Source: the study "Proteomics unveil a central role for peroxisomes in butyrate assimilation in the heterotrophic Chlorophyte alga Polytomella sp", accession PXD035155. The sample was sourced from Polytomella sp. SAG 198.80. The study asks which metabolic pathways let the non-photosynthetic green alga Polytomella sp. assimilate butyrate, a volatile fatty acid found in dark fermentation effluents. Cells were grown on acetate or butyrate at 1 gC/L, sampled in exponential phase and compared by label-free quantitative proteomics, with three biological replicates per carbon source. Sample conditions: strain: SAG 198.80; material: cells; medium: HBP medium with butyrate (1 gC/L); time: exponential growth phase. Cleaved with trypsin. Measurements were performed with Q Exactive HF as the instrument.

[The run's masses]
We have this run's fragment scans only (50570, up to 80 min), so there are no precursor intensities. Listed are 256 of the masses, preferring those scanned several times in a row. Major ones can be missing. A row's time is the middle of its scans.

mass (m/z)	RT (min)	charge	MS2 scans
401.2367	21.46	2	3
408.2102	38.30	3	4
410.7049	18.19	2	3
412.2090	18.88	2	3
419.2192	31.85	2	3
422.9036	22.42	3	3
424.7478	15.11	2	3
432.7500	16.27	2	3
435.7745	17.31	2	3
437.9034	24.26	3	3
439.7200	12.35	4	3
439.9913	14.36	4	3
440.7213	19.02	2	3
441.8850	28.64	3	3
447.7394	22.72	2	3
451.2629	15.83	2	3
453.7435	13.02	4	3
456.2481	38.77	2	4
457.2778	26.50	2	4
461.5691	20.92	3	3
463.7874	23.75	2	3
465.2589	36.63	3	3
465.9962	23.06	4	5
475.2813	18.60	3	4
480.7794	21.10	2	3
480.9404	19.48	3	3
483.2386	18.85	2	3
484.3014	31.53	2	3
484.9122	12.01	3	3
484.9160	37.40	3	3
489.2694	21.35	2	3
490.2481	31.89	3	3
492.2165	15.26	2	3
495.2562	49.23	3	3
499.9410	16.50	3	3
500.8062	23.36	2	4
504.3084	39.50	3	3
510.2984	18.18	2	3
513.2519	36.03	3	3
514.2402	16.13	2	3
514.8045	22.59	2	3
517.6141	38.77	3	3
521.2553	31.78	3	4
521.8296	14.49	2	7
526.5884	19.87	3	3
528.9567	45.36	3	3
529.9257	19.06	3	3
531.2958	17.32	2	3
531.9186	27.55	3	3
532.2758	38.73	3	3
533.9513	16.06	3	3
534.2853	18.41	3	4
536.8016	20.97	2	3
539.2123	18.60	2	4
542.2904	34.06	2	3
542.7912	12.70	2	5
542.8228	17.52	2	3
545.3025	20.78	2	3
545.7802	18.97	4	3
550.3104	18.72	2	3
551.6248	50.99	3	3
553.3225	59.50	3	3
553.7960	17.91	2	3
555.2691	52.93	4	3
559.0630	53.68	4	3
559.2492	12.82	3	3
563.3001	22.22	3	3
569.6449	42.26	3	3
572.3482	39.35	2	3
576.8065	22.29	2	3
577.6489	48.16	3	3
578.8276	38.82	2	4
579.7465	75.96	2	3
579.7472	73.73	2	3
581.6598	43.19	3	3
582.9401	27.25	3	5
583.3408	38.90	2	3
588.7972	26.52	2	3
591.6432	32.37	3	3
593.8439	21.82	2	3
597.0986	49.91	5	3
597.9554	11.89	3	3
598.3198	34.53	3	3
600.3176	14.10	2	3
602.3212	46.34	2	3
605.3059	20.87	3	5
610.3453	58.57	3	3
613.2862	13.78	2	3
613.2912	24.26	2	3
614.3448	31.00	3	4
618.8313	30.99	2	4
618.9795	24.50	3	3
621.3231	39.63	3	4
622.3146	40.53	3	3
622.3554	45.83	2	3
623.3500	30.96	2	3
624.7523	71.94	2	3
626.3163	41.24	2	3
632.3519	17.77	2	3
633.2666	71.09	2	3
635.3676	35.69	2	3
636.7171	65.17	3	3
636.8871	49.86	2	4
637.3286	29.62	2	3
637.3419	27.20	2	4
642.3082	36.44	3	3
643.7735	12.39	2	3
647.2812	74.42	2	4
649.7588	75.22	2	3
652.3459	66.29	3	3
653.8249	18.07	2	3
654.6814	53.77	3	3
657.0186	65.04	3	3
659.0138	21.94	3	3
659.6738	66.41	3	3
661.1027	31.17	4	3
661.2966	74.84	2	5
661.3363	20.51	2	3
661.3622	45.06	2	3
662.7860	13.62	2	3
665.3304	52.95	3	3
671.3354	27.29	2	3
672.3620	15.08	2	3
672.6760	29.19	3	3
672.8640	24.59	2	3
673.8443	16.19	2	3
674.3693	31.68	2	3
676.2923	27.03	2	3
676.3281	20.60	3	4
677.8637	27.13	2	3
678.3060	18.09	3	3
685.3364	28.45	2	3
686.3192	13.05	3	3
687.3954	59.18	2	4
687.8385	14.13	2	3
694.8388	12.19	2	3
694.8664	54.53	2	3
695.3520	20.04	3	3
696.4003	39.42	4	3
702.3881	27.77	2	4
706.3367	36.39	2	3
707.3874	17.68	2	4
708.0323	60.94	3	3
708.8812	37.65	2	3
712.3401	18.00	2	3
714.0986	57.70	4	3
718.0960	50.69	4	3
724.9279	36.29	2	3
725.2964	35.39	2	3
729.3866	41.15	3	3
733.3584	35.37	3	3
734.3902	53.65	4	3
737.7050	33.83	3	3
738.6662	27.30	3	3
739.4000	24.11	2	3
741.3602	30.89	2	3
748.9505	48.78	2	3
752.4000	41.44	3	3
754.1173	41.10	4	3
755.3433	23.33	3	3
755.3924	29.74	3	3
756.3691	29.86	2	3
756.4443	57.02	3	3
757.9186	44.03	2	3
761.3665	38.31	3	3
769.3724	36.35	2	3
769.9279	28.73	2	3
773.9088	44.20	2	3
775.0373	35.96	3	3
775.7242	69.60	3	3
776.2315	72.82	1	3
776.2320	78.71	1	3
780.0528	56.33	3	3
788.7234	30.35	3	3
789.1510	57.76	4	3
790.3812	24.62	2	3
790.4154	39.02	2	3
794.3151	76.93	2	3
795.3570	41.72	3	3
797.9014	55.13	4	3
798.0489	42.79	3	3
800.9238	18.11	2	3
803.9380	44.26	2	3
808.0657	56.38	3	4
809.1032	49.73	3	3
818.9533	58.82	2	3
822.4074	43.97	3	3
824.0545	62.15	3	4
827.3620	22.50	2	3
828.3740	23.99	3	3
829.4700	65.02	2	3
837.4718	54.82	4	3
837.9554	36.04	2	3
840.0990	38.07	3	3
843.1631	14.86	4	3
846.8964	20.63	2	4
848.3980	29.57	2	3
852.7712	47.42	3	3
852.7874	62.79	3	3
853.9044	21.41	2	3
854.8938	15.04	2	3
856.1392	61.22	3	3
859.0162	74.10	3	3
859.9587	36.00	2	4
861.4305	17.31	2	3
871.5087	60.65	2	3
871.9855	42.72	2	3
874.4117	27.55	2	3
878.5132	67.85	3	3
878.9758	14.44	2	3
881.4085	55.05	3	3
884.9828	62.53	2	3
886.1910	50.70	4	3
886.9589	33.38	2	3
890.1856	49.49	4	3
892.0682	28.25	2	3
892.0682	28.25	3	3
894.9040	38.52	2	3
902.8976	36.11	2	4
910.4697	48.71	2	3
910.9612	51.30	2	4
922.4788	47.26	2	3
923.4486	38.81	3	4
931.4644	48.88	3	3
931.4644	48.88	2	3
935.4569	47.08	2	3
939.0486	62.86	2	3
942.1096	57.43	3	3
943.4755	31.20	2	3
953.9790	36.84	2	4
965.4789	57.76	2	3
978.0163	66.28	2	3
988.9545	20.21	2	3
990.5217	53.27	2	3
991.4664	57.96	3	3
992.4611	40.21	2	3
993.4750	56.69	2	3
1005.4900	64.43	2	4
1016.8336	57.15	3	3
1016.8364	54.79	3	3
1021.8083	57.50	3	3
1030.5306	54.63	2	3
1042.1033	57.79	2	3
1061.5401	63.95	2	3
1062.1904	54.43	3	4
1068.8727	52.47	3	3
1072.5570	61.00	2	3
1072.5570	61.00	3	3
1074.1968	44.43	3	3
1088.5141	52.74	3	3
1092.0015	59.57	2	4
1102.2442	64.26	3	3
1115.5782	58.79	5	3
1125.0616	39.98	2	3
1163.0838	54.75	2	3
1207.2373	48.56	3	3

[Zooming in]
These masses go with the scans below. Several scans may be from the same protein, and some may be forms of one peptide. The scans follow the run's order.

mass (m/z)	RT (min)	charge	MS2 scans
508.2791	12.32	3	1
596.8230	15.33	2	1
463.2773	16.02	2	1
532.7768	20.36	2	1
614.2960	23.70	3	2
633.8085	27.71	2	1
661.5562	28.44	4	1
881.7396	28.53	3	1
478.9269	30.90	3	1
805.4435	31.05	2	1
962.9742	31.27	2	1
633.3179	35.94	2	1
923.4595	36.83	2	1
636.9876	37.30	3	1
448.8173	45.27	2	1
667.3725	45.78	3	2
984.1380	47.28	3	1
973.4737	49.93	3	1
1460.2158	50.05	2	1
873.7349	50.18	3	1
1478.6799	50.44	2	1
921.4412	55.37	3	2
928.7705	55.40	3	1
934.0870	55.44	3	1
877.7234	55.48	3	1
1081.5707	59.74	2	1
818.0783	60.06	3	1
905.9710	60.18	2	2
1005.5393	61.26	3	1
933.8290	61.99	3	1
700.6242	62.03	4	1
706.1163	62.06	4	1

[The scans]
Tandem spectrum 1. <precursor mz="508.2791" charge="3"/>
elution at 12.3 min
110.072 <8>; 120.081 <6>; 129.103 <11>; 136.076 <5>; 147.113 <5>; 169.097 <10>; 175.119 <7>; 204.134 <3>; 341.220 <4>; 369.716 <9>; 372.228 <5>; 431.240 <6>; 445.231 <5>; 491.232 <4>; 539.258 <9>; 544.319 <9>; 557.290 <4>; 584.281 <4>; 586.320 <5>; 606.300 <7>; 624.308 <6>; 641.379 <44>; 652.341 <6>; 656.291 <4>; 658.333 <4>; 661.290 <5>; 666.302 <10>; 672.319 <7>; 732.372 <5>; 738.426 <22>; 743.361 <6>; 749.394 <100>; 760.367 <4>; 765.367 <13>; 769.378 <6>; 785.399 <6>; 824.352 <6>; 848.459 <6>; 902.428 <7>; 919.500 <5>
Peak identities:
  175.119 y1 +R
  431.240 y3 +QQ
  544.319 y4 +I
  641.379 y5 +P
  738.426 y6 +P
  369.716 y6++
  672.319 b6
  785.399 b7 +I
Suggested sequence: VEEKEGIPPIQQR - very strong, 99%
From: Ubiquitin-like domain-containing protein (PPAR00522_LOCUS440, A0A7S0UQA4, Polytomella parva)
Likely also present: HTNISAHVSPC[Carbamidomethyl]FR/3 at m/z 509.25, with b6 624.308, y5 666.302, y6 765.367, y7 902.428

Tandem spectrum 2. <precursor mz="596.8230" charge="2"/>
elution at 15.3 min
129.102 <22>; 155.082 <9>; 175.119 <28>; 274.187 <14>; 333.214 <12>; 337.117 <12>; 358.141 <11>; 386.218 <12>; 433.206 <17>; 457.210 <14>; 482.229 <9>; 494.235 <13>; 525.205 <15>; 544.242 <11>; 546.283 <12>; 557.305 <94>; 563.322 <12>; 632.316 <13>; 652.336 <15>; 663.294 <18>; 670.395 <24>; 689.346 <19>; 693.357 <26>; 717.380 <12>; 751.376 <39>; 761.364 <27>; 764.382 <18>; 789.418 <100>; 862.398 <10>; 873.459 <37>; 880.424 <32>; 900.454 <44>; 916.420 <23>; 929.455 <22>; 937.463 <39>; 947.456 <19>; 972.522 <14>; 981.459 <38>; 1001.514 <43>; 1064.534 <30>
Peak identities:
  333.214 y3 +SVK
  563.322 y5 +MV
  789.418 y7 +PE
  1064.534 y9 +FQ
  761.364 b6
  947.456 b8 +VS
  129.102 y1-H2O
  900.454 y8-NH3
  386.218 b3-H2O
  929.455 b8-H2O
  358.141 internal PEM
  457.210 internal PEMV
  544.242 internal PEMVS
Suggested sequence: KFQPEMVSVK - very strong, 99%
From: 1-deoxy-D-xylulose-5-phosphate reductoisomerase (PPAR00522_LOCUS13279, A0A7S0YID7, Polytomella parva)

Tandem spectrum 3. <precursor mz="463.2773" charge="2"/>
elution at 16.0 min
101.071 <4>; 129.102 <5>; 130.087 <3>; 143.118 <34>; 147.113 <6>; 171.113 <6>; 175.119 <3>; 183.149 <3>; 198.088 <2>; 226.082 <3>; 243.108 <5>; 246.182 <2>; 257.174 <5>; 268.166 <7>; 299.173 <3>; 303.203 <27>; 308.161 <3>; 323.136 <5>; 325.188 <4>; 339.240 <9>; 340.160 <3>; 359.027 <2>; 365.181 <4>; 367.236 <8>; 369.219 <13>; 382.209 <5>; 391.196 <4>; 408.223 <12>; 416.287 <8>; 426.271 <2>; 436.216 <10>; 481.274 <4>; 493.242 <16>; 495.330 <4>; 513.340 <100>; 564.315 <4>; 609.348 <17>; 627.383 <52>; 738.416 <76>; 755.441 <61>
Peak identities:
  147.113 y1 +K
  246.182 y2 +V
  303.203 y3 +G
  416.287 y4 +I
  513.340 y5 +P
  257.174 y5++
  627.383 y6 +N
  755.441 y7 +Q
  171.113 b2 +GI
  299.173 b3 +Q
  129.102 y1-H2O
  130.087 y1-NH3
  738.416 y7-NH3
  493.242 b5-NH3
  143.118 a2
  243.108 internal QN
  268.166 internal PIG
  325.188 internal NPI
  340.160 internal QNP
  367.236 internal PIGV
  382.209 internal NPIG
  101.071 imm. Q
Suggested sequence: GIQNPIGVK - very strong, 99%
From: Phospho-2-dehydro-3-deoxyheptonate aldolase (PPAR00522_LOCUS17952, A0A7S0YNX8, Polytomella parva)

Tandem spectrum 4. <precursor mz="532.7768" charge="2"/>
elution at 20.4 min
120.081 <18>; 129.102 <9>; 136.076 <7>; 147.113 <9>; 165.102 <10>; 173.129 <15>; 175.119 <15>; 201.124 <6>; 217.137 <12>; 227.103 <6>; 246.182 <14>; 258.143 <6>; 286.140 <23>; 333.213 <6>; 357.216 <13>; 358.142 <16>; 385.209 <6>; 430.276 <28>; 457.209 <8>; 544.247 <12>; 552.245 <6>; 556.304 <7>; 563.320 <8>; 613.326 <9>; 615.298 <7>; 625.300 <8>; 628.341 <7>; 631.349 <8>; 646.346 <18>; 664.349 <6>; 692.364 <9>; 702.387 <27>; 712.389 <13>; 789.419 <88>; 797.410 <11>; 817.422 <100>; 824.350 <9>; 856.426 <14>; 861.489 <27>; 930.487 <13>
Against scan 2, the neutral mass is about 128.09 Da lighter. The peaks in common include that scan's y3, y5 and y7.
Peak identities:
  147.113 y1 +K
  246.182 y2 +V
  333.213 y3 +S
  563.320 y5 +MV
  692.364 y6 +E
  789.419 y7 +P
  129.102 y1-H2O
  358.142 internal PEM
  457.209 internal PEMV
  544.247 internal PEMVS
  120.081 imm. F
Suggested sequence: FQPEMVSVK - strong, 95%
From: 1-deoxy-D-xylulose-5-phosphate reductoisomerase (PPAR00522_LOCUS13279, A0A7S0YID7, Polytomella parva)

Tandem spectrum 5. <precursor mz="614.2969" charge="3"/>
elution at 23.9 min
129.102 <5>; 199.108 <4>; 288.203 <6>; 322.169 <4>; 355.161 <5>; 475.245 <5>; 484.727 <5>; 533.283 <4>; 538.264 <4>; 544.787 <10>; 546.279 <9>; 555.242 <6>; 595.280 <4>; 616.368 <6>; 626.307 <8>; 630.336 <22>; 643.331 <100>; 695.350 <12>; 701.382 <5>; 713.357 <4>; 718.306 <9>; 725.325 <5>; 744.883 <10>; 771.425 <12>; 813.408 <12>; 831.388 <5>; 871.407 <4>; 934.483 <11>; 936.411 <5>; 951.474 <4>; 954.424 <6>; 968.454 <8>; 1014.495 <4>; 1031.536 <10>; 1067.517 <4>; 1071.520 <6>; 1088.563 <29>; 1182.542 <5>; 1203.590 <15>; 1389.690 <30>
Peak identities:
  533.283 y4
  630.336 y5 +P
  701.382 y6 +A
  871.407 y17++
  695.350 b8
  954.424 b11 +DGS
  1014.495 y9-NH3
  936.411 b11-H2O
Suggested sequence: VSSVGHGADGSWAPATWR - strong, 90%
From: Phospho-2-dehydro-3-deoxyheptonate aldolase (PPAR00522_LOCUS17952, A0A7S0YNX8, Polytomella parva)

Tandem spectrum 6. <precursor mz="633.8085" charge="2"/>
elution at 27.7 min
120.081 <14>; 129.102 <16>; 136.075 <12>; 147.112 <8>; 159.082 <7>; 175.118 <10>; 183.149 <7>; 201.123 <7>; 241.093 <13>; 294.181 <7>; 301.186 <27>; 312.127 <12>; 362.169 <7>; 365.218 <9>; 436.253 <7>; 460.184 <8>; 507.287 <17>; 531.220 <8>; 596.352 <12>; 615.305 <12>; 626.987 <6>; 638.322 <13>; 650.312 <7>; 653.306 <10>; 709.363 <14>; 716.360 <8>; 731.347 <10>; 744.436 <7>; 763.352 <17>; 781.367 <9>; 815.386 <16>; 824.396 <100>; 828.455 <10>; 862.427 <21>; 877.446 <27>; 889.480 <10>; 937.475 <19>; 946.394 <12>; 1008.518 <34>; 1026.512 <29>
Peak identities:
  147.112 y1 +K
  294.181 y2 +F
  365.218 y3 +A
  436.253 y4 +A
  507.287 y5 +A
  638.322 y6 +M
  709.363 y7 +A
  824.396 y8 +N[Deamidated]
  937.475 y9 +L
  1008.518 y10 +A
  129.102 y1-H2O
  241.093 b3-H2O
  312.127 b4-H2O
  120.081 imm. F
Suggested sequence: NGSALN[Deamidated]AMAAAFK - very strong, 99%
From: Aconitate hydratase (PPAR00522_LOCUS18565, A0A7S0YT76, Polytomella parva)

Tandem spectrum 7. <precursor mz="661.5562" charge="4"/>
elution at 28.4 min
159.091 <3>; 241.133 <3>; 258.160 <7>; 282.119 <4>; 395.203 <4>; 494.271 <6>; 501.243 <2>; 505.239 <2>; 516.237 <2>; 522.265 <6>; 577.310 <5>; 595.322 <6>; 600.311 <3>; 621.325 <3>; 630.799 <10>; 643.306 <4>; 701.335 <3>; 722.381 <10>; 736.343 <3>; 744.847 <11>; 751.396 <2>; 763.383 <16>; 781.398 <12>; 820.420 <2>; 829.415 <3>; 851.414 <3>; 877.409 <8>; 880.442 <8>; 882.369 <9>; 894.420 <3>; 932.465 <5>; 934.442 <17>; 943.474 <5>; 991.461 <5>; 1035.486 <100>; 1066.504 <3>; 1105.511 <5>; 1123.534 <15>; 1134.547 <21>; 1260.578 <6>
Peak identities:
  522.265 y4
  722.381 y6 +TV
  1066.504 y9 +NTE
  1123.534 y10 +G
  630.799 y11++ +H
  744.847 y13++ +PM
  882.369 y15++ +C[Carbamidomethyl]D
  282.119 b3 +SGH
  395.203 b4 +I
  494.271 b5 +V
  595.322 b6 +T
  781.398 b7 +W
  505.239 y4-NH3
  577.310 b6-H2O
  763.383 b7-H2O
  159.091 imm. W
Suggested sequence: SGHIVTWVC[Carbamidomethyl]DPMHGNTETVNNFK - very strong, 99%
From: Phospho-2-dehydro-3-deoxyheptonate aldolase (PPAR00522_LOCUS17952, A0A7S0YNX8, Polytomella parva)

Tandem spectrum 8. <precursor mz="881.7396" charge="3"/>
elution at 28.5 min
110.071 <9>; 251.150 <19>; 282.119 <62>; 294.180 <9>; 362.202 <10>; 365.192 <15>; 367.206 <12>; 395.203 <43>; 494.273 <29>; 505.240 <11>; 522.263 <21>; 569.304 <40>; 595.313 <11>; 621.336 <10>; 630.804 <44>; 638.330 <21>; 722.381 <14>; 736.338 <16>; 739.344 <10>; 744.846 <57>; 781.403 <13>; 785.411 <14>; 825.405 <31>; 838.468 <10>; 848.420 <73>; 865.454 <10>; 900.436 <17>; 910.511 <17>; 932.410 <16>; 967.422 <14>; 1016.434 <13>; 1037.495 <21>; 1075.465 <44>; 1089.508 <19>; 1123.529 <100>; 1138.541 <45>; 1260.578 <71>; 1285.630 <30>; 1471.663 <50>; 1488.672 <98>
Same neutral mass as scan 7, in a different charge state and at about the same time. The peaks in common include scan 7's b5, b6, b7, y4, y6, y10, y11++ and y13++.
Peak identities:
  294.180 y2 +FK
  522.263 y4 +NN
  621.336 y5 +V
  722.381 y6 +T
  1123.529 y10
  1260.578 y11 +H
  630.804 y11++
  1488.672 y13 +PM
  744.846 y13++
  1075.465 y18++
  282.119 b3 +SGH
  395.203 b4 +I
  494.273 b5 +V
  595.313 b6 +T
  781.403 b7 +W
  505.240 y4-NH3
  1471.663 y13-NH3
  736.338 y13-NH3++
  1016.434 y17-NH3++
  367.206 a4
  251.150 internal HI
  110.071 imm. H
Suggested sequence: SGHIVTWVC[Carbamidomethyl]DPMHGNTETVNNFK - very strong, 99%
From: Phospho-2-dehydro-3-deoxyheptonate aldolase (PPAR00522_LOCUS17952, A0A7S0YNX8, Polytomella parva)

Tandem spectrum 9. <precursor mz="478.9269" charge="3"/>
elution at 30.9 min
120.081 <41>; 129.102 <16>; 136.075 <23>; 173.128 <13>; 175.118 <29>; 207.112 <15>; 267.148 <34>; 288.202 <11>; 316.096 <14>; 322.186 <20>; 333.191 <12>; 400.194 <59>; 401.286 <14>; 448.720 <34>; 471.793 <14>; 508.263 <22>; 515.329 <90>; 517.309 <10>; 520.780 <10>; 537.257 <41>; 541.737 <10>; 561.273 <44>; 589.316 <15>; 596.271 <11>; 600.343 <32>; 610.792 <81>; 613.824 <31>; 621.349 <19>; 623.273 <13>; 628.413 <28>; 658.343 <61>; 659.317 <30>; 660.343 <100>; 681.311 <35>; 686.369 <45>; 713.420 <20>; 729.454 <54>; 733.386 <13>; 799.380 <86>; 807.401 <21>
Peak identities:
  175.118 y1 +R
  288.202 y2 +L
  401.286 y3 +L
  515.329 y4 +N
  628.413 y5 +L
  729.454 y6 +T
  207.112 a2
  136.075 imm. Y
Suggested sequence: AYNQSAATLNLLR - very strong, 99%
From: Phospho-2-dehydro-3-deoxyheptonate aldolase (PPAR00522_LOCUS17952, A0A7S0YNX8, Polytomella parva)

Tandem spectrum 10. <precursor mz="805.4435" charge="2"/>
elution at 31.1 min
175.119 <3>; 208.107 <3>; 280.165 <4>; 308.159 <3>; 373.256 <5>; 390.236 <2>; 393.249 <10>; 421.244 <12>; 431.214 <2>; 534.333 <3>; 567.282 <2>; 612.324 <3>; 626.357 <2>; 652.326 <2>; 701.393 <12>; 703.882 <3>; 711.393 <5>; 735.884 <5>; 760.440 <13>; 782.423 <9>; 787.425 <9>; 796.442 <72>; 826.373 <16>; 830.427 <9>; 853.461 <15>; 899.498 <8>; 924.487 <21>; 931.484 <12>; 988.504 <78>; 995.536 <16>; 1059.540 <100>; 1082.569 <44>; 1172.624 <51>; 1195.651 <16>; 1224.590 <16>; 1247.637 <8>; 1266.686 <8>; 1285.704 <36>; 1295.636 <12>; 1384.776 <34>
Peak identities:
  175.119 y1 +R
  701.393 y7
  931.484 y9 +TE
  988.504 y10 +G
  1059.540 y11 +A
  1172.624 y12 +L
  1285.704 y13 +L
  1384.776 y14 +V
  626.357 y6-H2O
  208.107 b2-H2O
  308.159 b3-NH3
  421.244 b4-NH3
  534.333 b5-NH3
  796.442 p-H2O++
Suggested sequence: QPVLLAGTEGAVEVAR - strong, 90%
From: 1-deoxy-D-xylulose-5-phosphate reductoisomerase (PPAR00522_LOCUS13279, A0A7S0YID7, Polytomella parva)

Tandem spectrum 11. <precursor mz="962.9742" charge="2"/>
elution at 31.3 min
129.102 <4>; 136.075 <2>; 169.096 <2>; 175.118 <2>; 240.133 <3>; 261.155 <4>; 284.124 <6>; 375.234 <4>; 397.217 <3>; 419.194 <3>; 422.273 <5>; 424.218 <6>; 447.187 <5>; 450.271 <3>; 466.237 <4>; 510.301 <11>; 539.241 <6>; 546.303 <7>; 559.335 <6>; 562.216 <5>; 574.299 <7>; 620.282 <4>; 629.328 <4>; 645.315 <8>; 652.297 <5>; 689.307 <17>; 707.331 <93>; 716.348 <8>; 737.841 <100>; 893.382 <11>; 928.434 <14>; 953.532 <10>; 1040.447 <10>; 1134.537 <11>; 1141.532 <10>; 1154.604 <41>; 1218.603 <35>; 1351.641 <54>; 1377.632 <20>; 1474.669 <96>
Peak identities:
  261.155 y2 +NK
  424.218 y3 +Y
  539.241 y4 +D
  707.331 y6 +PA
  893.382 y8 +AD
  1040.447 y9 +F
  1351.641 y12 +PLT
  574.299 b5
  1218.603 b11
  129.102 y1-H2O
  240.133 b2-NH3
  397.217 b4-CH4SO
  510.301 b5-CH4SO
  546.303 a5
  284.124 internal ADP
  447.187 internal PADY
  136.075 imm. Y
Suggested sequence: KQGM[Oxidation]LPLTFADPADYNK - strong, 90%
From: Aconitate hydratase (PPAR00522_LOCUS18565, A0A7S0YT76, Polytomella parva)

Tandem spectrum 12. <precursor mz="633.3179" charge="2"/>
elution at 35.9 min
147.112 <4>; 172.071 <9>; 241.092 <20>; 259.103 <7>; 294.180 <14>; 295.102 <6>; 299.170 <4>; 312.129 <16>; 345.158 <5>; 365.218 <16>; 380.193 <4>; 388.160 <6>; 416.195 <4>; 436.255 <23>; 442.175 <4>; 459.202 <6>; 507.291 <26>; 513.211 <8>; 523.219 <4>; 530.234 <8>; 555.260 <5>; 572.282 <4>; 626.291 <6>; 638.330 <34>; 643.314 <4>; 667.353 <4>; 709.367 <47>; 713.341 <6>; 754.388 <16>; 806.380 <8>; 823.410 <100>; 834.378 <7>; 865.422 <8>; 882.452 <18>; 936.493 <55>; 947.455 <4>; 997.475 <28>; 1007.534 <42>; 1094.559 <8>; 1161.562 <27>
Against scan 6, the neutral mass is about 0.98 Da lighter. The peaks in common include scan 6's y1, y2, y3, y4, y5, y6 and y7. Shifted by that mass: that scan's y8 to 823.410, y9 to 936.493, y10 to 1007.534.
Peak identities:
  147.112 y1 +K
  294.180 y2 +F
  365.218 y3 +A
  436.255 y4 +A
  507.291 y5 +A
  638.330 y6 +M
  709.367 y7 +A
  823.410 y8 +N
  936.493 y9 +L
  1007.534 y10 +A
  1094.559 y11 +S
  172.071 b2 +NG
  259.103 b3 +S
  806.380 y8-NH3
  241.092 b3-H2O
  312.129 b4-H2O
  299.170 internal ALN
  345.158 internal AMAA
  388.160 internal NAMA
Suggested sequence: NGSALNAMAAAFK - very strong, 99%
From: Aconitate hydratase (PPAR00522_LOCUS18565, A0A7S0YT76, Polytomella parva)

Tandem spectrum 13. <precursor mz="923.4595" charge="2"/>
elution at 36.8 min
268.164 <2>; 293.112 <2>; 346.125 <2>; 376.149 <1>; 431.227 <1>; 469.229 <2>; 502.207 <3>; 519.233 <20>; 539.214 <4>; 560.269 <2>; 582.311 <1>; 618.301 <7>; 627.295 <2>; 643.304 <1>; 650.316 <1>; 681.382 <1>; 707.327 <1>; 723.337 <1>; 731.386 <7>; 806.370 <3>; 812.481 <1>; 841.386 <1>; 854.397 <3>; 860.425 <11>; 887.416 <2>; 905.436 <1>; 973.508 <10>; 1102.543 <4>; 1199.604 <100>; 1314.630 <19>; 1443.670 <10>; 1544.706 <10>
Peak identities: -
Suggested sequence: no peptide assigned

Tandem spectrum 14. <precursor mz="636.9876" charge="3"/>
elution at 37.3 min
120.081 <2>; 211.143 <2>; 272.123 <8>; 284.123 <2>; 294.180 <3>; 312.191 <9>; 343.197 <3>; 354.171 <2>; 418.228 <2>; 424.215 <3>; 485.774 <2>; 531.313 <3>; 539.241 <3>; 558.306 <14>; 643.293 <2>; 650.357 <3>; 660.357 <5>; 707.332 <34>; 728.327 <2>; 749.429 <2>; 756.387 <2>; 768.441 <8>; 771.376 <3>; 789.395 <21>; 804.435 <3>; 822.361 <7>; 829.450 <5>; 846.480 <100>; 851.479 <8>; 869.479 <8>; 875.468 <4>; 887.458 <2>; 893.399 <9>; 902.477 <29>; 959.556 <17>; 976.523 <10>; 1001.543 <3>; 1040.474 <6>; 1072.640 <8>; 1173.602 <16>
Against scan 11, the neutral mass is about 15.99 Da lighter. Recurring here: that scan's y3, y4, y6 and y8. Shifted by that mass: that scan's b5 to 558.306.
Peak identities:
  424.215 y3 +YNK
  539.241 y4 +D
  707.332 y6 +PA
  354.171 y6++
  822.361 y7 +D
  893.399 y8 +A
  1040.474 y9 +F
  558.306 b5
  768.441 b7 +PL
  869.479 b8 +T
  789.395 y14-H2O++
  120.081 b2-H2O++
  851.479 b8-H2O
  284.123 internal ADP
  294.180 internal PLT-H2O
  312.191 internal PLT
Suggested sequence: KQGMLPLTFADPADYNK - very strong, 99%
From: Aconitate hydratase (PPAR00522_LOCUS18565, A0A7S0YT76, Polytomella parva)

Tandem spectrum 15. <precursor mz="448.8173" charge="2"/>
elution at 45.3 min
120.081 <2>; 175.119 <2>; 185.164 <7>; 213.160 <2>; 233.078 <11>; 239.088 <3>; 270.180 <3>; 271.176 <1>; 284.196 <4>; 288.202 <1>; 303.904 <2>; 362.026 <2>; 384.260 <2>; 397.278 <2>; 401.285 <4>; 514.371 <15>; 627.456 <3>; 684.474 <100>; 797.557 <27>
Peak identities:
  175.119 y1 +R
  288.202 y2 +L
  401.285 y3 +I
  514.371 y4 +I
  627.456 y5 +L
  684.474 y6 +G
  797.557 y7 +L
  213.160 b2 +VL
  270.180 b3 +G
  271.176 y2-NH3
  384.260 y3-NH3
  185.164 a2
  284.196 internal LGL
  397.278 internal LGLI
Suggested sequence: VLGLIILR - very strong, 99%
From: Sm protein B (PPAR00522_LOCUS35, A0A7S0YCY2, Polytomella parva)

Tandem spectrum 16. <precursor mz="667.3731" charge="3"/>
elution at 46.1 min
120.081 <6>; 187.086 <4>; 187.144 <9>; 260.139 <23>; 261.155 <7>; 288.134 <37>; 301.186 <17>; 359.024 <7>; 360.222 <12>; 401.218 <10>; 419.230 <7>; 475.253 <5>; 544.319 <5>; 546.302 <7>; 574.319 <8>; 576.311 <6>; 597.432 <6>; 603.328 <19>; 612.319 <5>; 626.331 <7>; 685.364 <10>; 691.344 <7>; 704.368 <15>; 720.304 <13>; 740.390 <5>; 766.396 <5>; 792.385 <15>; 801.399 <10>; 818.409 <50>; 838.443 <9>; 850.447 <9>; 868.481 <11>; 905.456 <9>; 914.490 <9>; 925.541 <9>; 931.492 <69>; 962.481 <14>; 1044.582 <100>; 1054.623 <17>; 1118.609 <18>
Peak identities:
  301.186 y3 +PGK
  576.311 y5 +FQ
  691.344 y6 +D
  792.385 y7 +T
  905.456 y8 +L
  962.481 y9 +G
  925.541 b9
  120.081 imm. F
Suggested sequence: VAPTDKLSILGLTDFQPGK - strong, 90%
From: Aconitate hydratase (PPAR00522_LOCUS18565, A0A7S0YT76, Polytomella parva)

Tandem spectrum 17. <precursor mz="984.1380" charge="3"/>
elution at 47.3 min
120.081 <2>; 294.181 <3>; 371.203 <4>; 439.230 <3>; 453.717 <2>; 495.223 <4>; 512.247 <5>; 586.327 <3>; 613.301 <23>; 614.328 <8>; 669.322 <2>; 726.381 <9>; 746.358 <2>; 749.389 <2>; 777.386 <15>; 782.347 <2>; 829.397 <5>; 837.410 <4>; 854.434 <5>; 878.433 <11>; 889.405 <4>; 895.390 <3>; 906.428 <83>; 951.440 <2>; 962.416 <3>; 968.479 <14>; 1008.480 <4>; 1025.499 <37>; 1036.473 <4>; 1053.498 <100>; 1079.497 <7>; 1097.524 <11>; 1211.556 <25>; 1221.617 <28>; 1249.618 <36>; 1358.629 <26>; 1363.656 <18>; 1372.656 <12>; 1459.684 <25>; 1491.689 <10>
Peak identities:
  294.181 y2 +FK
  512.247 y3 +W[Dioxidation]
  613.301 y4 +T
  726.381 y5 +I
  854.434 y6 +Q
  968.479 y7 +N
  1097.524 y8 +E
  1211.556 y9 +N
  1358.629 y10 +F
  1459.684 y11 +T
  371.203 b3 +RVD
  614.328 b6 +GSV
  777.386 b7 +Y
  906.428 b8 +E
  453.717 b8++
  1053.498 b9 +F
  1249.618 b11 +PV
  1363.656 b12 +N
  746.358 b13++ +Q
  495.223 y3-NH3
  837.410 y6-NH3
  951.440 y7-NH3
  1079.497 y8-H2O
  120.081 b2-NH3++
  889.405 b8-NH3
  1036.473 b9-NH3
  586.327 a6
  749.389 a7
  878.433 a8
  1025.499 a9
  1221.617 a11
  439.230 internal PVNQ
Suggested sequence: RVDGSVYEFPVNQTFNENQITW[Dioxidation]FK - strong, 90%
From: Aconitate hydratase (PPAR00522_LOCUS18565, A0A7S0YT76, Polytomella parva)

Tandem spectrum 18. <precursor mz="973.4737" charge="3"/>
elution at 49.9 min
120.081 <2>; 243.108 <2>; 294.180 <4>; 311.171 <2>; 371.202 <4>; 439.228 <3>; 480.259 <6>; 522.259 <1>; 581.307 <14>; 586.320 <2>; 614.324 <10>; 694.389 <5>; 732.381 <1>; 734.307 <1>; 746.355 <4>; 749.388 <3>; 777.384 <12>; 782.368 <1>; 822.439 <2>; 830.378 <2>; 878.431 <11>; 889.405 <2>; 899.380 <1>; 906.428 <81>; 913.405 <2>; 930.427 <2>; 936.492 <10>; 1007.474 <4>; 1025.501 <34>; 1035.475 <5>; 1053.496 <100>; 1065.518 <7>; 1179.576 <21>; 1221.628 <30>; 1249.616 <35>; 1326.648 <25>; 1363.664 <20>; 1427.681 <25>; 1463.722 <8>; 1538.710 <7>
Against scan 17, the neutral mass is about 31.99 Da lighter. The peaks in common include scan 17's b6, b7, b8, b9, b11, b12, b13++ and y2. Moved by the same mass: scan 17's y3 to 480.259, y4 to 581.307, y5 to 694.389, y7 to 936.492, y9 to 1179.576.
Peak identities:
  294.180 y2 +FK
  480.259 y3 +W
  581.307 y4 +T
  694.389 y5 +I
  936.492 y7 +NQ
  1179.576 y9 +NE
  1326.648 y10 +F
  1427.681 y11 +T
  371.202 b3 +RVD
  614.324 b6 +GSV
  777.384 b7 +Y
  906.428 b8 +E
  1053.496 b9 +F
  1249.616 b11 +PV
  1363.664 b12 +N
  746.355 b13++ +Q
  1538.710 y12-NH3
  120.081 b2-NH3++
  889.405 b8-NH3
  1035.475 b9-H2O
  749.388 a7
  878.431 a8
  1025.501 a9
  1221.628 a11
  243.108 internal NQ
  311.171 internal PVN
  439.228 internal PVNQ
Suggested sequence: RVDGSVYEFPVNQTFNENQITWFK - very strong, 99%
From: Aconitate hydratase (PPAR00522_LOCUS18565, A0A7S0YT76, Polytomella parva)

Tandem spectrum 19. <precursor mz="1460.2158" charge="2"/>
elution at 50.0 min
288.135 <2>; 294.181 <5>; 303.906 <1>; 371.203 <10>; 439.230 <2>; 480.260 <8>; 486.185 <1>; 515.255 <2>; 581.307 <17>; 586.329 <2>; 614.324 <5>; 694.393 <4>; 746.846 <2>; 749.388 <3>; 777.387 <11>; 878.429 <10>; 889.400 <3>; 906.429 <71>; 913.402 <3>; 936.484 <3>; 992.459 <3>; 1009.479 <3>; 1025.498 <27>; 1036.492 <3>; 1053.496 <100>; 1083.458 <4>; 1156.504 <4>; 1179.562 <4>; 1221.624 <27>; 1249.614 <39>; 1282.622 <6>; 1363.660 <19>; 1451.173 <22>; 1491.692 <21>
Peak identities:
  294.181 y2 +FK
  480.260 y3 +W
  581.307 y4 +T
  694.393 y5 +I
  936.484 y7 +NQ
  371.203 b3 +RVD
  515.255 b5 +GS
  614.324 b6 +V
  777.387 b7 +Y
  906.429 b8 +E
  1053.496 b9 +F
  1249.614 b11 +PV
  1363.660 b12 +N
  889.400 b8-NH3
  586.329 a6
  749.388 a7
  878.429 a8
  1025.498 a9
  1221.624 a11
  288.135 internal TW
  439.230 internal PVNQ
Suggested sequence: RVDGSVYEFPVNQTFNENQITWFK selected as M+1 - strong, 95%
From: Aconitate hydratase (PPAR00522_LOCUS18565, A0A7S0YT76, Polytomella parva)

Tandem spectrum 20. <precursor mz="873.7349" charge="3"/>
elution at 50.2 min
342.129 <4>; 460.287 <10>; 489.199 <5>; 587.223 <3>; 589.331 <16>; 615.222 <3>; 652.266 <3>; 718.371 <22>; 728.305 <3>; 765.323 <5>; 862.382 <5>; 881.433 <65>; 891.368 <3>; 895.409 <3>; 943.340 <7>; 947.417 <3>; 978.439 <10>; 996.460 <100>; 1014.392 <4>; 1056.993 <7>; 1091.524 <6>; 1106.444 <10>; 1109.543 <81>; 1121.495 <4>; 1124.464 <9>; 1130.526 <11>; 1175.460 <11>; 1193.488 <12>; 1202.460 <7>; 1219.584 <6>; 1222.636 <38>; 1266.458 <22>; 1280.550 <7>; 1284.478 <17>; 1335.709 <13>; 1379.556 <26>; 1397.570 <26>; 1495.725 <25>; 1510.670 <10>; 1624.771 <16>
Peak identities:
  460.287 y4
  589.331 y5 +E
  718.371 y6 +E
  881.433 y7 +Y
  996.460 y8 +D
  1109.543 y9 +L
  1222.636 y10 +L
  1335.709 y11 +L
  1495.725 y12 +C[Carbamidomethyl]
  1624.771 y13 +E
  1056.993 y17++
  1130.526 y18++ +F
  1124.464 b9
  1284.478 b10 +C[Carbamidomethyl]
  1397.570 b11 +L
  1510.670 b12 +L
  978.439 y8-H2O
  1091.524 y9-H2O
  342.129 b3-H2O
  489.199 b4-H2O
  652.266 b5-H2O
  1106.444 b9-H2O
  1266.458 b10-H2O
  1379.556 b11-H2O
Suggested sequence: ETEFYTSHEC[Carbamidomethyl]LLLDYEEALTR - very strong, 99%
From: Phospho-2-dehydro-3-deoxyheptonate aldolase (PPAR00522_LOCUS17952, A0A7S0YNX8, Polytomella parva)

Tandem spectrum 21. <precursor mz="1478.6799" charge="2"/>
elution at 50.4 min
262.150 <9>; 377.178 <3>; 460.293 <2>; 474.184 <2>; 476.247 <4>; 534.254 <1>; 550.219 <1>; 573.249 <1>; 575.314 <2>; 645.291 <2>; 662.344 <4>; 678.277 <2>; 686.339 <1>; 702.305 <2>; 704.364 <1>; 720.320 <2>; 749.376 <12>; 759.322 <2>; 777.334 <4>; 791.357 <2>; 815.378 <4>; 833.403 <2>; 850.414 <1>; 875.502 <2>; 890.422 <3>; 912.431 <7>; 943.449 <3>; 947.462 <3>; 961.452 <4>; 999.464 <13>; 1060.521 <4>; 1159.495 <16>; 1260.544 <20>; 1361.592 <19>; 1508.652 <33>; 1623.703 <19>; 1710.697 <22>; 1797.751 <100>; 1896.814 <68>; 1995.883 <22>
Peak identities:
  262.150 y2 +SR
  377.178 y3 +D
  476.247 y4 +V
  575.314 y5 +V
  662.344 y6 +S
  749.376 y7 +S
  912.431 y8 +Y
  999.464 y9 +S
  1159.495 y10 +C[Carbamidomethyl]
  1260.544 y11 +T
  1361.592 y12 +T
  1508.652 y13 +F
  1623.703 y14 +D
  1710.697 y15 +S
  1797.751 y16 +S
  1896.814 y17 +V
  1995.883 y18 +V
  704.364 b7
  833.403 b8 +E
  961.452 b9 +Q
  1060.521 b10 +V
  686.339 b7-H2O
  815.378 b8-H2O
  943.449 b9-H2O
Suggested sequence: GILGFTDEQVVSSDFTTC[Carbamidomethyl]SYSSVVDSR - moderate, 75%; or none of these - very weak, 25%

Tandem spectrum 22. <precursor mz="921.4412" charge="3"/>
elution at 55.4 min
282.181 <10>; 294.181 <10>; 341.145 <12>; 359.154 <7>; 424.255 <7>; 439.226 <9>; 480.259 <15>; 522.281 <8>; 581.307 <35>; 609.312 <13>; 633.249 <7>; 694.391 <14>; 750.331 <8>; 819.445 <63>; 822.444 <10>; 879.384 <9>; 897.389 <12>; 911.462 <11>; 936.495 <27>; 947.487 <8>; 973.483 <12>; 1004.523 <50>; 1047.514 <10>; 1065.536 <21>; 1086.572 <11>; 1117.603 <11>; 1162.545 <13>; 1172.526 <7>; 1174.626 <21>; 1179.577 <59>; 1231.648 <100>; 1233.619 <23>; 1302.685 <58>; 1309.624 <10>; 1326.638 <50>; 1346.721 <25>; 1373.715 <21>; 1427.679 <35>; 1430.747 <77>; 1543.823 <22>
Against scan 18, this peptide measures about 156.10 Da lighter. Shared peaks include scan 18's y2, y3, y4, y5, y7, y9, y10 and y11. Shifted by that mass: that scan's b8 to 750.331 (b7 here), b9 to 897.389 (b8 here).
Peak identities:
  294.181 y2 +FK
  480.259 y3 +W
  581.307 y4 +T
  694.391 y5 +I
  822.444 y6 +Q
  936.495 y7 +N
  1065.536 y8 +E
  1179.577 y9 +N
  1326.638 y10 +F
  1427.679 y11 +T
  359.154 b4
  750.331 b7 +VYE
  897.389 b8 +F
  1047.514 y8-H2O
  1162.545 y9-NH3
  1309.624 y10-NH3
  341.145 b4-H2O
  879.384 b8-H2O
  439.226 internal PVNQ
Suggested sequence: VDGSVYEFPVNQTFNENQITWFK - very strong, 99%
From: Aconitate hydratase (PPAR00522_LOCUS18565, A0A7S0YT76, Polytomella parva)
Likely also present: VTVLGAAGGIGQPLSMLMK/2 at m/z 922.01, with y5 609.312, y7 819.445, y9 1004.523, y10 1117.603, y11 1174.626, y12 1231.648, y13 1302.685, y15 1430.747, y16 1543.823

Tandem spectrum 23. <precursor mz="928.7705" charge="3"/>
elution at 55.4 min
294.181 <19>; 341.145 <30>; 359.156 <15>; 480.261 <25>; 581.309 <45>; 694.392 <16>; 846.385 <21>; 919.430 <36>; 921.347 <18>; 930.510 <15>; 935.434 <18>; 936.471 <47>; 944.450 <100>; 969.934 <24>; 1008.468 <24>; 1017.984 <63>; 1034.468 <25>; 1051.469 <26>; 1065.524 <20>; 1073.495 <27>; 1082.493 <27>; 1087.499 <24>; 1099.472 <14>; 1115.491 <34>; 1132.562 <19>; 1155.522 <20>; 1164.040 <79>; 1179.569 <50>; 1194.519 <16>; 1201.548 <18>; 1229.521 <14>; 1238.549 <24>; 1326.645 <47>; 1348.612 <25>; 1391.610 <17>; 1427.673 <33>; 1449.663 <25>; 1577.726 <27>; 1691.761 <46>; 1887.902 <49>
Against scan 22, the neutral mass is about 21.99 Da heavier. Shared peaks include scan 22's b4, y2, y3, y4 and y5. Moved by the same mass: scan 22's y9 to 1201.548, y10 to 1348.612, y11 to 1449.663.
Peak identities:
  294.181 y2 +FK
  480.261 y3 +W
  581.309 y4 +T
  694.392 y5 +I
  1087.499 y8 +E[Cation:Na]NQ
  1201.548 y9 +N
  1348.612 y10 +F
  1449.663 y11 +T
  1577.726 y12 +Q
  1691.761 y13 +N
  846.385 y13++
  1887.902 y15 +PV
  944.450 y15++
  1017.984 y16++ +F
  1082.493 y17++ +E
  1164.040 y18++ +Y
  359.156 b4
  935.434 y15-H2O++
  1073.495 y17-H2O++
  1155.522 y18-NH3++
  341.145 b4-H2O
Suggested sequence: VDGSVYEFPVNQTFNENQITWFK plus a sodium ion in place of a proton (+21.982 Da), site not determined - strong, 90%
From: Aconitate hydratase (PPAR00522_LOCUS18565, A0A7S0YT76, Polytomella parva)

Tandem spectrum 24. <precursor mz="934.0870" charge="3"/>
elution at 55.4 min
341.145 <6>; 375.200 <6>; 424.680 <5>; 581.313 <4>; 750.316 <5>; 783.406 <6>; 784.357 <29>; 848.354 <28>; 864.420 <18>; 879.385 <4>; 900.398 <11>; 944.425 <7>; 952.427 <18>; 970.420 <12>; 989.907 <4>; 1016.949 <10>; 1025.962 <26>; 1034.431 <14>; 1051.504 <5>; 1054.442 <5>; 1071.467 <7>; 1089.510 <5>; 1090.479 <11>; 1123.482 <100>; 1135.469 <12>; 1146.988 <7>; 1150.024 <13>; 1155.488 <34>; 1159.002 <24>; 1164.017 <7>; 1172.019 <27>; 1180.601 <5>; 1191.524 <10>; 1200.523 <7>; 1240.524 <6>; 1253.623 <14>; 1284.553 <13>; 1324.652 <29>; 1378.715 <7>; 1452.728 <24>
Peak identities:
  581.313 y4
  952.427 y15++
  1025.962 y16++ +F
  1090.479 y17++ +E
  1172.019 y18++ +Y
  750.316 b7
  1016.949 y16-H2O++
  1284.553 y21-H2O++
  341.145 b4-H2O
  879.385 b8-H2O
Suggested sequence: VDGSVYEFPVNQTFNENQITWFK and a calcium ion in place of two protons (+37.947 Da), position not fixed by the fragments - weak, 40%; or none of these - weak, 60%
From: Aconitate hydratase (PPAR00522_LOCUS18565, A0A7S0YT76, Polytomella parva), if the peptide is right

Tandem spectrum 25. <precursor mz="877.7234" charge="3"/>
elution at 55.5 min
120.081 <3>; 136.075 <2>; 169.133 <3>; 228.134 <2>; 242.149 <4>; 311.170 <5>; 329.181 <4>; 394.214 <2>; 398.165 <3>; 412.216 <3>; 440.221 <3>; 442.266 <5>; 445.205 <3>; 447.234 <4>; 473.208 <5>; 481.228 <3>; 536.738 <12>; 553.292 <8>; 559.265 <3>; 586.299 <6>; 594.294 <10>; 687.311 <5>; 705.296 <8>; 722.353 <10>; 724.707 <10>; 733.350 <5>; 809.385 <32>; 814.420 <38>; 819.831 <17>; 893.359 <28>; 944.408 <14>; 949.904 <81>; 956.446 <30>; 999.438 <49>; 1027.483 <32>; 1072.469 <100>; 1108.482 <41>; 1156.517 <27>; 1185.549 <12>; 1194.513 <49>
Peak identities:
  447.234 y4
  594.294 y5 +F
  722.353 y6 +Q
  809.385 y7 +S
  956.446 y8 +F
  1027.483 y9 +A
  1156.517 y10 +E
  819.831 y15++
  893.359 y16++ +F
  949.904 y17++ +L
  999.438 y18++ +V
  1108.482 y20++ +AF
  1194.513 y22++ +GD
  733.350 b8
  398.165 b5-H2O
  120.081 imm. F
Suggested sequence: AATGDAFVLFGGDC[Carbamidomethyl]AEAFSQFSANR with a sodium ion in place of a proton (+21.982 Da); the site is not settled - strong, 90%
From: Phospho-2-dehydro-3-deoxyheptonate aldolase (PPAR00522_LOCUS17952, A0A7S0YNX8, Polytomella parva)

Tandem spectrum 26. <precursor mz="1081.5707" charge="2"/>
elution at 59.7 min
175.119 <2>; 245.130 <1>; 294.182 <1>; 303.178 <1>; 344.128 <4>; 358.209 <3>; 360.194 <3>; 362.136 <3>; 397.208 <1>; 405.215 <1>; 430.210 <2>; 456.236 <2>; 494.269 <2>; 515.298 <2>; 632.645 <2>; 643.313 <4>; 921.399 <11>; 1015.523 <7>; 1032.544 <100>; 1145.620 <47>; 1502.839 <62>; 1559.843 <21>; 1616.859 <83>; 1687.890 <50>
Peak identities:
  175.119 y1 +R
  494.269 y4 +YGV
  1032.544 y9
  1145.620 y10 +L
  1502.839 y13 +PFI
  1559.843 y14 +G
  1616.859 y15 +G
  1687.890 y16 +A
  362.136 b3 +ETM
  1015.523 y9-NH3
  344.128 b3-H2O
  245.130 internal MI
  358.209 internal PFI
Suggested sequence: ETMIAGGPFILPLAQEYGVR - strong, 90%
From: 1-deoxy-D-xylulose-5-phosphate reductoisomerase (PPAR00522_LOCUS13279, A0A7S0YID7, Polytomella parva)

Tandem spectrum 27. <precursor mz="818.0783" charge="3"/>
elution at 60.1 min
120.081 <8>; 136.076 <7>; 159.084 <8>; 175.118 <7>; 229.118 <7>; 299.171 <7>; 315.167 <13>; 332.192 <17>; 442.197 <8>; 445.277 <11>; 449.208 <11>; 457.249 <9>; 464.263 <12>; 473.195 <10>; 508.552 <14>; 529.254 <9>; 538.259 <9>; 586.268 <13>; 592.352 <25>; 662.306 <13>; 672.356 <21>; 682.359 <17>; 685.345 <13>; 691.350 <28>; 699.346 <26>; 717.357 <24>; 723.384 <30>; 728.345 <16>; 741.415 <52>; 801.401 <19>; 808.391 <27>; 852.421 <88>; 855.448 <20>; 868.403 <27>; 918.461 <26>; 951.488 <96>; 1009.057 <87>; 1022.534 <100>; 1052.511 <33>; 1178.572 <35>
Peak identities:
  332.192 y3 +QGK
  445.277 y4 +I
  592.352 y5 +F
  723.384 y6 +M
  852.421 y7 +E
  951.488 y8 +V
  1022.534 y9 +A
  717.357 b8
  315.167 y3-NH3
  699.346 b8-H2O
  229.118 internal VE
  299.171 internal QAV
  120.081 imm. F
Suggested sequence: IGGTMTGVLSAANEQAVEMFIQGK - strong, 90%
From: 1-deoxy-D-xylulose-5-phosphate reductoisomerase (PPAR00522_LOCUS13279, A0A7S0YID7, Polytomella parva)

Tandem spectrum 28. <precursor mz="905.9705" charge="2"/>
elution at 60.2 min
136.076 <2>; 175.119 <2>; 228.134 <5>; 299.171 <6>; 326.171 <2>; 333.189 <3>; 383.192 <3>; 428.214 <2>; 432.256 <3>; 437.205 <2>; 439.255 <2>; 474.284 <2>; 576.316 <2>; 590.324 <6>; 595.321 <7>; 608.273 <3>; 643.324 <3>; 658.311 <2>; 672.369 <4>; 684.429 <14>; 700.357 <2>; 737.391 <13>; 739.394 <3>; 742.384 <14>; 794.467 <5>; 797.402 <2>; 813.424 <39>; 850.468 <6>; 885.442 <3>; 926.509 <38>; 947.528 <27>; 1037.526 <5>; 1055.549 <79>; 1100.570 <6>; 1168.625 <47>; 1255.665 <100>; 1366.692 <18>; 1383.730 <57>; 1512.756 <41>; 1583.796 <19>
Peak identities:
  175.119 y1 +R
  333.189 y3 +AS
  432.256 y4 +V
  595.321 y5 +Y
  742.384 y6 +F
  813.424 y7 +A
  926.509 y8 +I
  1055.549 y9 +E
  1168.625 y10 +L
  1255.665 y11 +S
  1383.730 y12 +Q
  1512.756 y13 +E
  1583.796 y14 +A
  228.134 b2 +LN
  299.171 b3 +A
  428.214 b4 +E
  1366.692 y12-NH3
  136.076 imm. Y
Suggested sequence: LNAEQSLEIAFYVASR - very strong, 99%
From: Phospho-2-dehydro-3-deoxyheptonate aldolase (PPAR00522_LOCUS17952, A0A7S0YNX8, Polytomella parva)

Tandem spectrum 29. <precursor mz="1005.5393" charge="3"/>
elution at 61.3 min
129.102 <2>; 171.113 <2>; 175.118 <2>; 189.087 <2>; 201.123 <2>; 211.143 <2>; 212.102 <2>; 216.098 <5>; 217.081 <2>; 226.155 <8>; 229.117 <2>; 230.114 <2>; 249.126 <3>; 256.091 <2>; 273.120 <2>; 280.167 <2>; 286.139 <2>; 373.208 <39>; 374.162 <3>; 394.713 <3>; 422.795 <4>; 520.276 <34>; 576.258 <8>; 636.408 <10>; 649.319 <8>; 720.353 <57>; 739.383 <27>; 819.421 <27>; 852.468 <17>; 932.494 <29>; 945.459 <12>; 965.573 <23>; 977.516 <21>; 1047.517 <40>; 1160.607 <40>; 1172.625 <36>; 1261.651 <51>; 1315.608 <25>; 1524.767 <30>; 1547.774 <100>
Peak identities:
  373.208 y3 +PEK
  520.276 y4 +F
  649.319 y5 +E
  720.353 y6 +A
  819.421 y7 +V
  932.494 y8 +I
  1047.517 y9 +D
  1160.607 y10 +L
  1261.651 y11 +T
  1547.774 y14 +GTQ
  217.081 b2 +DT
  739.383 b7
  852.468 b8 +I
  965.573 b9 +L
  129.102 y1-H2O
  189.087 a2
  286.139 a3
  171.113 internal LG
  201.123 internal LS
  211.143 internal PL
  212.102 internal TQ-H2O
  226.155 internal PK
  229.117 internal LD
  230.114 internal TQ
  636.408 internal PKPLSI
Suggested sequence: DTPKPLSILGSTGSIGTQTLDIVAEFPEK - strong, 90%
From: 1-deoxy-D-xylulose-5-phosphate reductoisomerase (PPAR00522_LOCUS13279, A0A7S0YID7, Polytomella parva)

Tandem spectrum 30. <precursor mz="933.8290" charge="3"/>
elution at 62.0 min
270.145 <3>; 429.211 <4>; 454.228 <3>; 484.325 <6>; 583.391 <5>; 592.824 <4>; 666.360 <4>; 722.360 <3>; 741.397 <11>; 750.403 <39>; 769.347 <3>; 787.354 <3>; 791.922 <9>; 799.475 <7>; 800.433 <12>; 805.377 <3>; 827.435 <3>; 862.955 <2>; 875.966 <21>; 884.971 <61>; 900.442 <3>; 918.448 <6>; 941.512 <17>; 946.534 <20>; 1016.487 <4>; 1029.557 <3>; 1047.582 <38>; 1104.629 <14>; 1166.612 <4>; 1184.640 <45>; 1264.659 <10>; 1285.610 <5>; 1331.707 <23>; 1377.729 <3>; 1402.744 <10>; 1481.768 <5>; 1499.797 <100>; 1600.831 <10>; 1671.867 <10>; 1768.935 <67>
Peak identities:
  484.325 y4
  583.391 y5 +V
  946.534 y8 +FSE
  1047.582 y9 +T
  1184.640 y10 +H
  592.824 y10++
  1331.707 y11 +F
  666.360 y11++
  1402.744 y12 +A
  1499.797 y13 +P
  750.403 y13++
  1600.831 y14 +T
  1768.935 y16 +PA
  884.971 y16++
  941.512 y17++ +L
  805.377 b7
  918.448 b8 +L
  741.397 y13-H2O++
  791.922 y14-H2O++
  827.435 y15-H2O++
  875.966 y16-H2O++
  787.354 b7-H2O
  900.442 b8-H2O
  270.145 internal PAT
  429.211 internal LEW
Suggested sequence: TSTSLEWLLPATPAFHTFSEVPVLR - very strong, 99%
From: Cytochrome c oxidase subunit 1 (cox1, Q8LYW2, Polytomella parva)

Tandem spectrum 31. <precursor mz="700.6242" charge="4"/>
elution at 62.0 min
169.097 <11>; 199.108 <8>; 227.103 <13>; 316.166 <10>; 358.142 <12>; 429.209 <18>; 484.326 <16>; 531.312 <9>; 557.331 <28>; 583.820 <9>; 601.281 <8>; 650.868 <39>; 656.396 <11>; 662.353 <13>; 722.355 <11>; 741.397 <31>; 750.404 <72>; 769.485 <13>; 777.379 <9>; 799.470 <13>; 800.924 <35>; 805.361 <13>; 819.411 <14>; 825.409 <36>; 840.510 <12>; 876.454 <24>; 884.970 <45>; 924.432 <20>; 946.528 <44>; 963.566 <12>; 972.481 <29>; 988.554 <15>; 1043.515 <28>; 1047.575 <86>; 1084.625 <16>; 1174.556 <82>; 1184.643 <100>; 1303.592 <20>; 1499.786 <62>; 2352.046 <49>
The same neutral mass as scan 30, at another charge and at about the same time. The peaks in common include scan 30's b7, y4, y8, y9, y10, y13, y13++ and y16++.
Peak identities:
  484.326 y4
  799.470 y7 +SEV
  946.528 y8 +F
  1047.575 y9 +T
  1184.643 y10 +H
  1499.786 y13 +PAF
  750.404 y13++
  800.924 y14++ +T
  884.970 y16++ +PA
  805.361 b7
  583.820 y10-H2O++
  741.397 y13-H2O++
  876.454 y16-NH3++
  601.281 b6-H2O
  777.379 a7
  169.097 internal PA
  199.108 internal TP
  316.166 internal PAF
  429.209 internal LEW
Suggested sequence: TSTSLEWLLPATPAFHTFSEVPVLR - strong, 90%
From: Cytochrome c oxidase subunit 1 (cox1, Q8LYW2, Polytomella parva)

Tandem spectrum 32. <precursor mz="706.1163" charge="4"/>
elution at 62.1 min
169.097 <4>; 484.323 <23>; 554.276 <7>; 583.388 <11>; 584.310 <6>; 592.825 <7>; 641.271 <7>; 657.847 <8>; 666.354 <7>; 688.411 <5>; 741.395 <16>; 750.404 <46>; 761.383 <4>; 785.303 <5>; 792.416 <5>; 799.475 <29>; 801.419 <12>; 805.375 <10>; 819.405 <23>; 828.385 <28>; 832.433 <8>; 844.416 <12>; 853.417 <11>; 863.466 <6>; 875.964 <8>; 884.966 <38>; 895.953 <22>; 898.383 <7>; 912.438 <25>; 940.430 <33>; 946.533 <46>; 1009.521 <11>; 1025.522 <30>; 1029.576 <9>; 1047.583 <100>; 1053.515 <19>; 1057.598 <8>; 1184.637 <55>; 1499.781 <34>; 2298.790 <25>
Peak identities:
  484.323 y4
  583.388 y5 +V
  799.475 y7 +SE
  946.533 y8 +F
  1047.583 y9 +T
  1184.637 y10 +H
  592.825 y10++
  666.354 y11++ +F
  1499.781 y13 +PA
  750.404 y13++
  884.966 y16++ +PAT
  641.271 b6
  940.430 b8 +WL
  1053.515 b9 +L
  1029.576 y9-H2O
  584.310 y10-NH3++
  657.847 y11-NH3++
  741.395 y13-H2O++
  792.416 y14-NH3++
  875.964 y16-H2O++
  912.438 a8
  1025.522 a9
  169.097 internal PA
Suggested sequence: TSTSLEWLLPATPAFHTFSEVPVLR, carrying a sodium ion in place of a proton (+21.982 Da) at an undetermined site - weak, 40%; or none of these - weak, 60%
From: Cytochrome c oxidase subunit 1 (cox1, Q8LYW2, Polytomella parva), if the peptide is right

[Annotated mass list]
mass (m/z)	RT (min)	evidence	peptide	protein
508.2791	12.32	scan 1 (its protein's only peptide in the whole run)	VEEKEGIPPIQQR	Ubiquitin-like domain-containing protein (A0A7S0UQA4) (rests on one peptide)
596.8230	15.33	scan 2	KFQPEMVSVK	1-deoxy-D-xylulose-5-phosphate reductoisomerase (A0A7S0YID7)
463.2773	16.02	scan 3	GIQNPIGVK	Phospho-2-dehydro-3-deoxyheptonate aldolase (A0A7S0YNX8)
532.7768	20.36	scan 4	FQPEMVSVK	1-deoxy-D-xylulose-5-phosphate reductoisomerase (A0A7S0YID7)
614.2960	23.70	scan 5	VSSVGHGADGSWAPATWR	Phospho-2-dehydro-3-deoxyheptonate aldolase (A0A7S0YNX8)
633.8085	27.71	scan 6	NGSALN[Deamidated]AMAAAFK	Aconitate hydratase (A0A7S0YT76)
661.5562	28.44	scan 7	SGHIVTWVC[Carbamidomethyl]DPMHGNTETVNNFK	Phospho-2-dehydro-3-deoxyheptonate aldolase (A0A7S0YNX8)
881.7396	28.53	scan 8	SGHIVTWVC[Carbamidomethyl]DPMHGNTETVNNFK	Phospho-2-dehydro-3-deoxyheptonate aldolase (A0A7S0YNX8)
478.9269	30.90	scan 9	AYNQSAATLNLLR	Phospho-2-dehydro-3-deoxyheptonate aldolase (A0A7S0YNX8)
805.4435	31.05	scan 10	QPVLLAGTEGAVEVAR	1-deoxy-D-xylulose-5-phosphate reductoisomerase (A0A7S0YID7)
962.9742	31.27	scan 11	KQGM[Oxidation]LPLTFADPADYNK	Aconitate hydratase (A0A7S0YT76)
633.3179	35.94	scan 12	NGSALNAMAAAFK	Aconitate hydratase (A0A7S0YT76)
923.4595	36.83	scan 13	unknown	-
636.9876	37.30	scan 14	KQGMLPLTFADPADYNK	Aconitate hydratase (A0A7S0YT76)
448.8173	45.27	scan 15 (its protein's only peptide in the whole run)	VLGLIILR	Sm protein B (A0A7S0YCY2) (rests on one peptide)
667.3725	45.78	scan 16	VAPTDKLSILGLTDFQPGK	Aconitate hydratase (A0A7S0YT76)
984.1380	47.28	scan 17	RVDGSVYEFPVNQTFNENQITW[Dioxidation]FK	Aconitate hydratase (A0A7S0YT76)
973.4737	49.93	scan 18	RVDGSVYEFPVNQTFNENQITWFK	Aconitate hydratase (A0A7S0YT76)
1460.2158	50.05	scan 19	RVDGSVYEFPVNQTFNENQITWFK selected as M+1	Aconitate hydratase (A0A7S0YT76)
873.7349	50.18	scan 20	ETEFYTSHEC[Carbamidomethyl]LLLDYEEALTR	Phospho-2-dehydro-3-deoxyheptonate aldolase (A0A7S0YNX8)
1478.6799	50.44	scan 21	GILGFTDEQVVSSDFTTC[Carbamidomethyl]SYSSVVDSR (uncertain)	-
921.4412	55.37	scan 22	VDGSVYEFPVNQTFNENQITWFK	Aconitate hydratase (A0A7S0YT76)
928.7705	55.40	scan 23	VDGSVYEFPVNQTFNENQITWFK and a sodium ion in place of a proton (+21.982 Da), position not fixed by the fragments	Aconitate hydratase (A0A7S0YT76)
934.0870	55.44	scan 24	VDGSVYEFPVNQTFNENQITWFK with a calcium ion in place of two protons (+37.947 Da) (unlocalised) (only a guess)	Aconitate hydratase (A0A7S0YT76), if the peptide is right
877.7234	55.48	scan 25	AATGDAFVLFGGDC[Carbamidomethyl]AEAFSQFSANR, carrying a sodium ion in place of a proton (+21.982 Da) at an undetermined site	Phospho-2-dehydro-3-deoxyheptonate aldolase (A0A7S0YNX8)
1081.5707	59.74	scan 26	ETMIAGGPFILPLAQEYGVR	1-deoxy-D-xylulose-5-phosphate reductoisomerase (A0A7S0YID7)
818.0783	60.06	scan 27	IGGTMTGVLSAANEQAVEMFIQGK	1-deoxy-D-xylulose-5-phosphate reductoisomerase (A0A7S0YID7)
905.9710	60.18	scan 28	LNAEQSLEIAFYVASR	Phospho-2-dehydro-3-deoxyheptonate aldolase (A0A7S0YNX8)
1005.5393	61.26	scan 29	DTPKPLSILGSTGSIGTQTLDIVAEFPEK	1-deoxy-D-xylulose-5-phosphate reductoisomerase (A0A7S0YID7)
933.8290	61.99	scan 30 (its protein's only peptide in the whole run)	TSTSLEWLLPATPAFHTFSEVPVLR	cox1 (rests on one peptide)
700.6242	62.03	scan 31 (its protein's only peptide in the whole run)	TSTSLEWLLPATPAFHTFSEVPVLR	cox1 (rests on one peptide)
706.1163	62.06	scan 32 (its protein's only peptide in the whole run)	TSTSLEWLLPATPAFHTFSEVPVLR + a sodium ion in place of a proton (+21.982 Da) (site open) (only a guess)	cox1, if the peptide is right (rests on one peptide)

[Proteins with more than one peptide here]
- Scans 2, 4, 10, 26, 27 and 29: 6 peptides of 1-deoxy-D-xylulose-5-phosphate reductoisomerase (PPAR00522_LOCUS13279, A0A7S0YID7, Polytomella parva). These scans cover residues 52-80, 101-110, 128-143, 179-198 and 375-398 of its 503 residues.
- Scans 3, 5, 7, 8, 9, 20, 25 and 28: 7 peptides of Phospho-2-dehydro-3-deoxyheptonate aldolase (PPAR00522_LOCUS17952, A0A7S0YNX8, Polytomella parva). These scans cover residues 49-66, 111-135, 212-224, 282-302, 337-345, 396-418 and 482-497 of its 507 residues.
- Scans 6, 11, 12, 14, 16, 17, 18, 19, 22 and 23: 5 peptides of Aconitate hydratase (PPAR00522_LOCUS18565, A0A7S0YT76, Polytomella parva). These scans cover residues 349-384 and 392-428 of its 433 residues. Scan 24 may belong here too.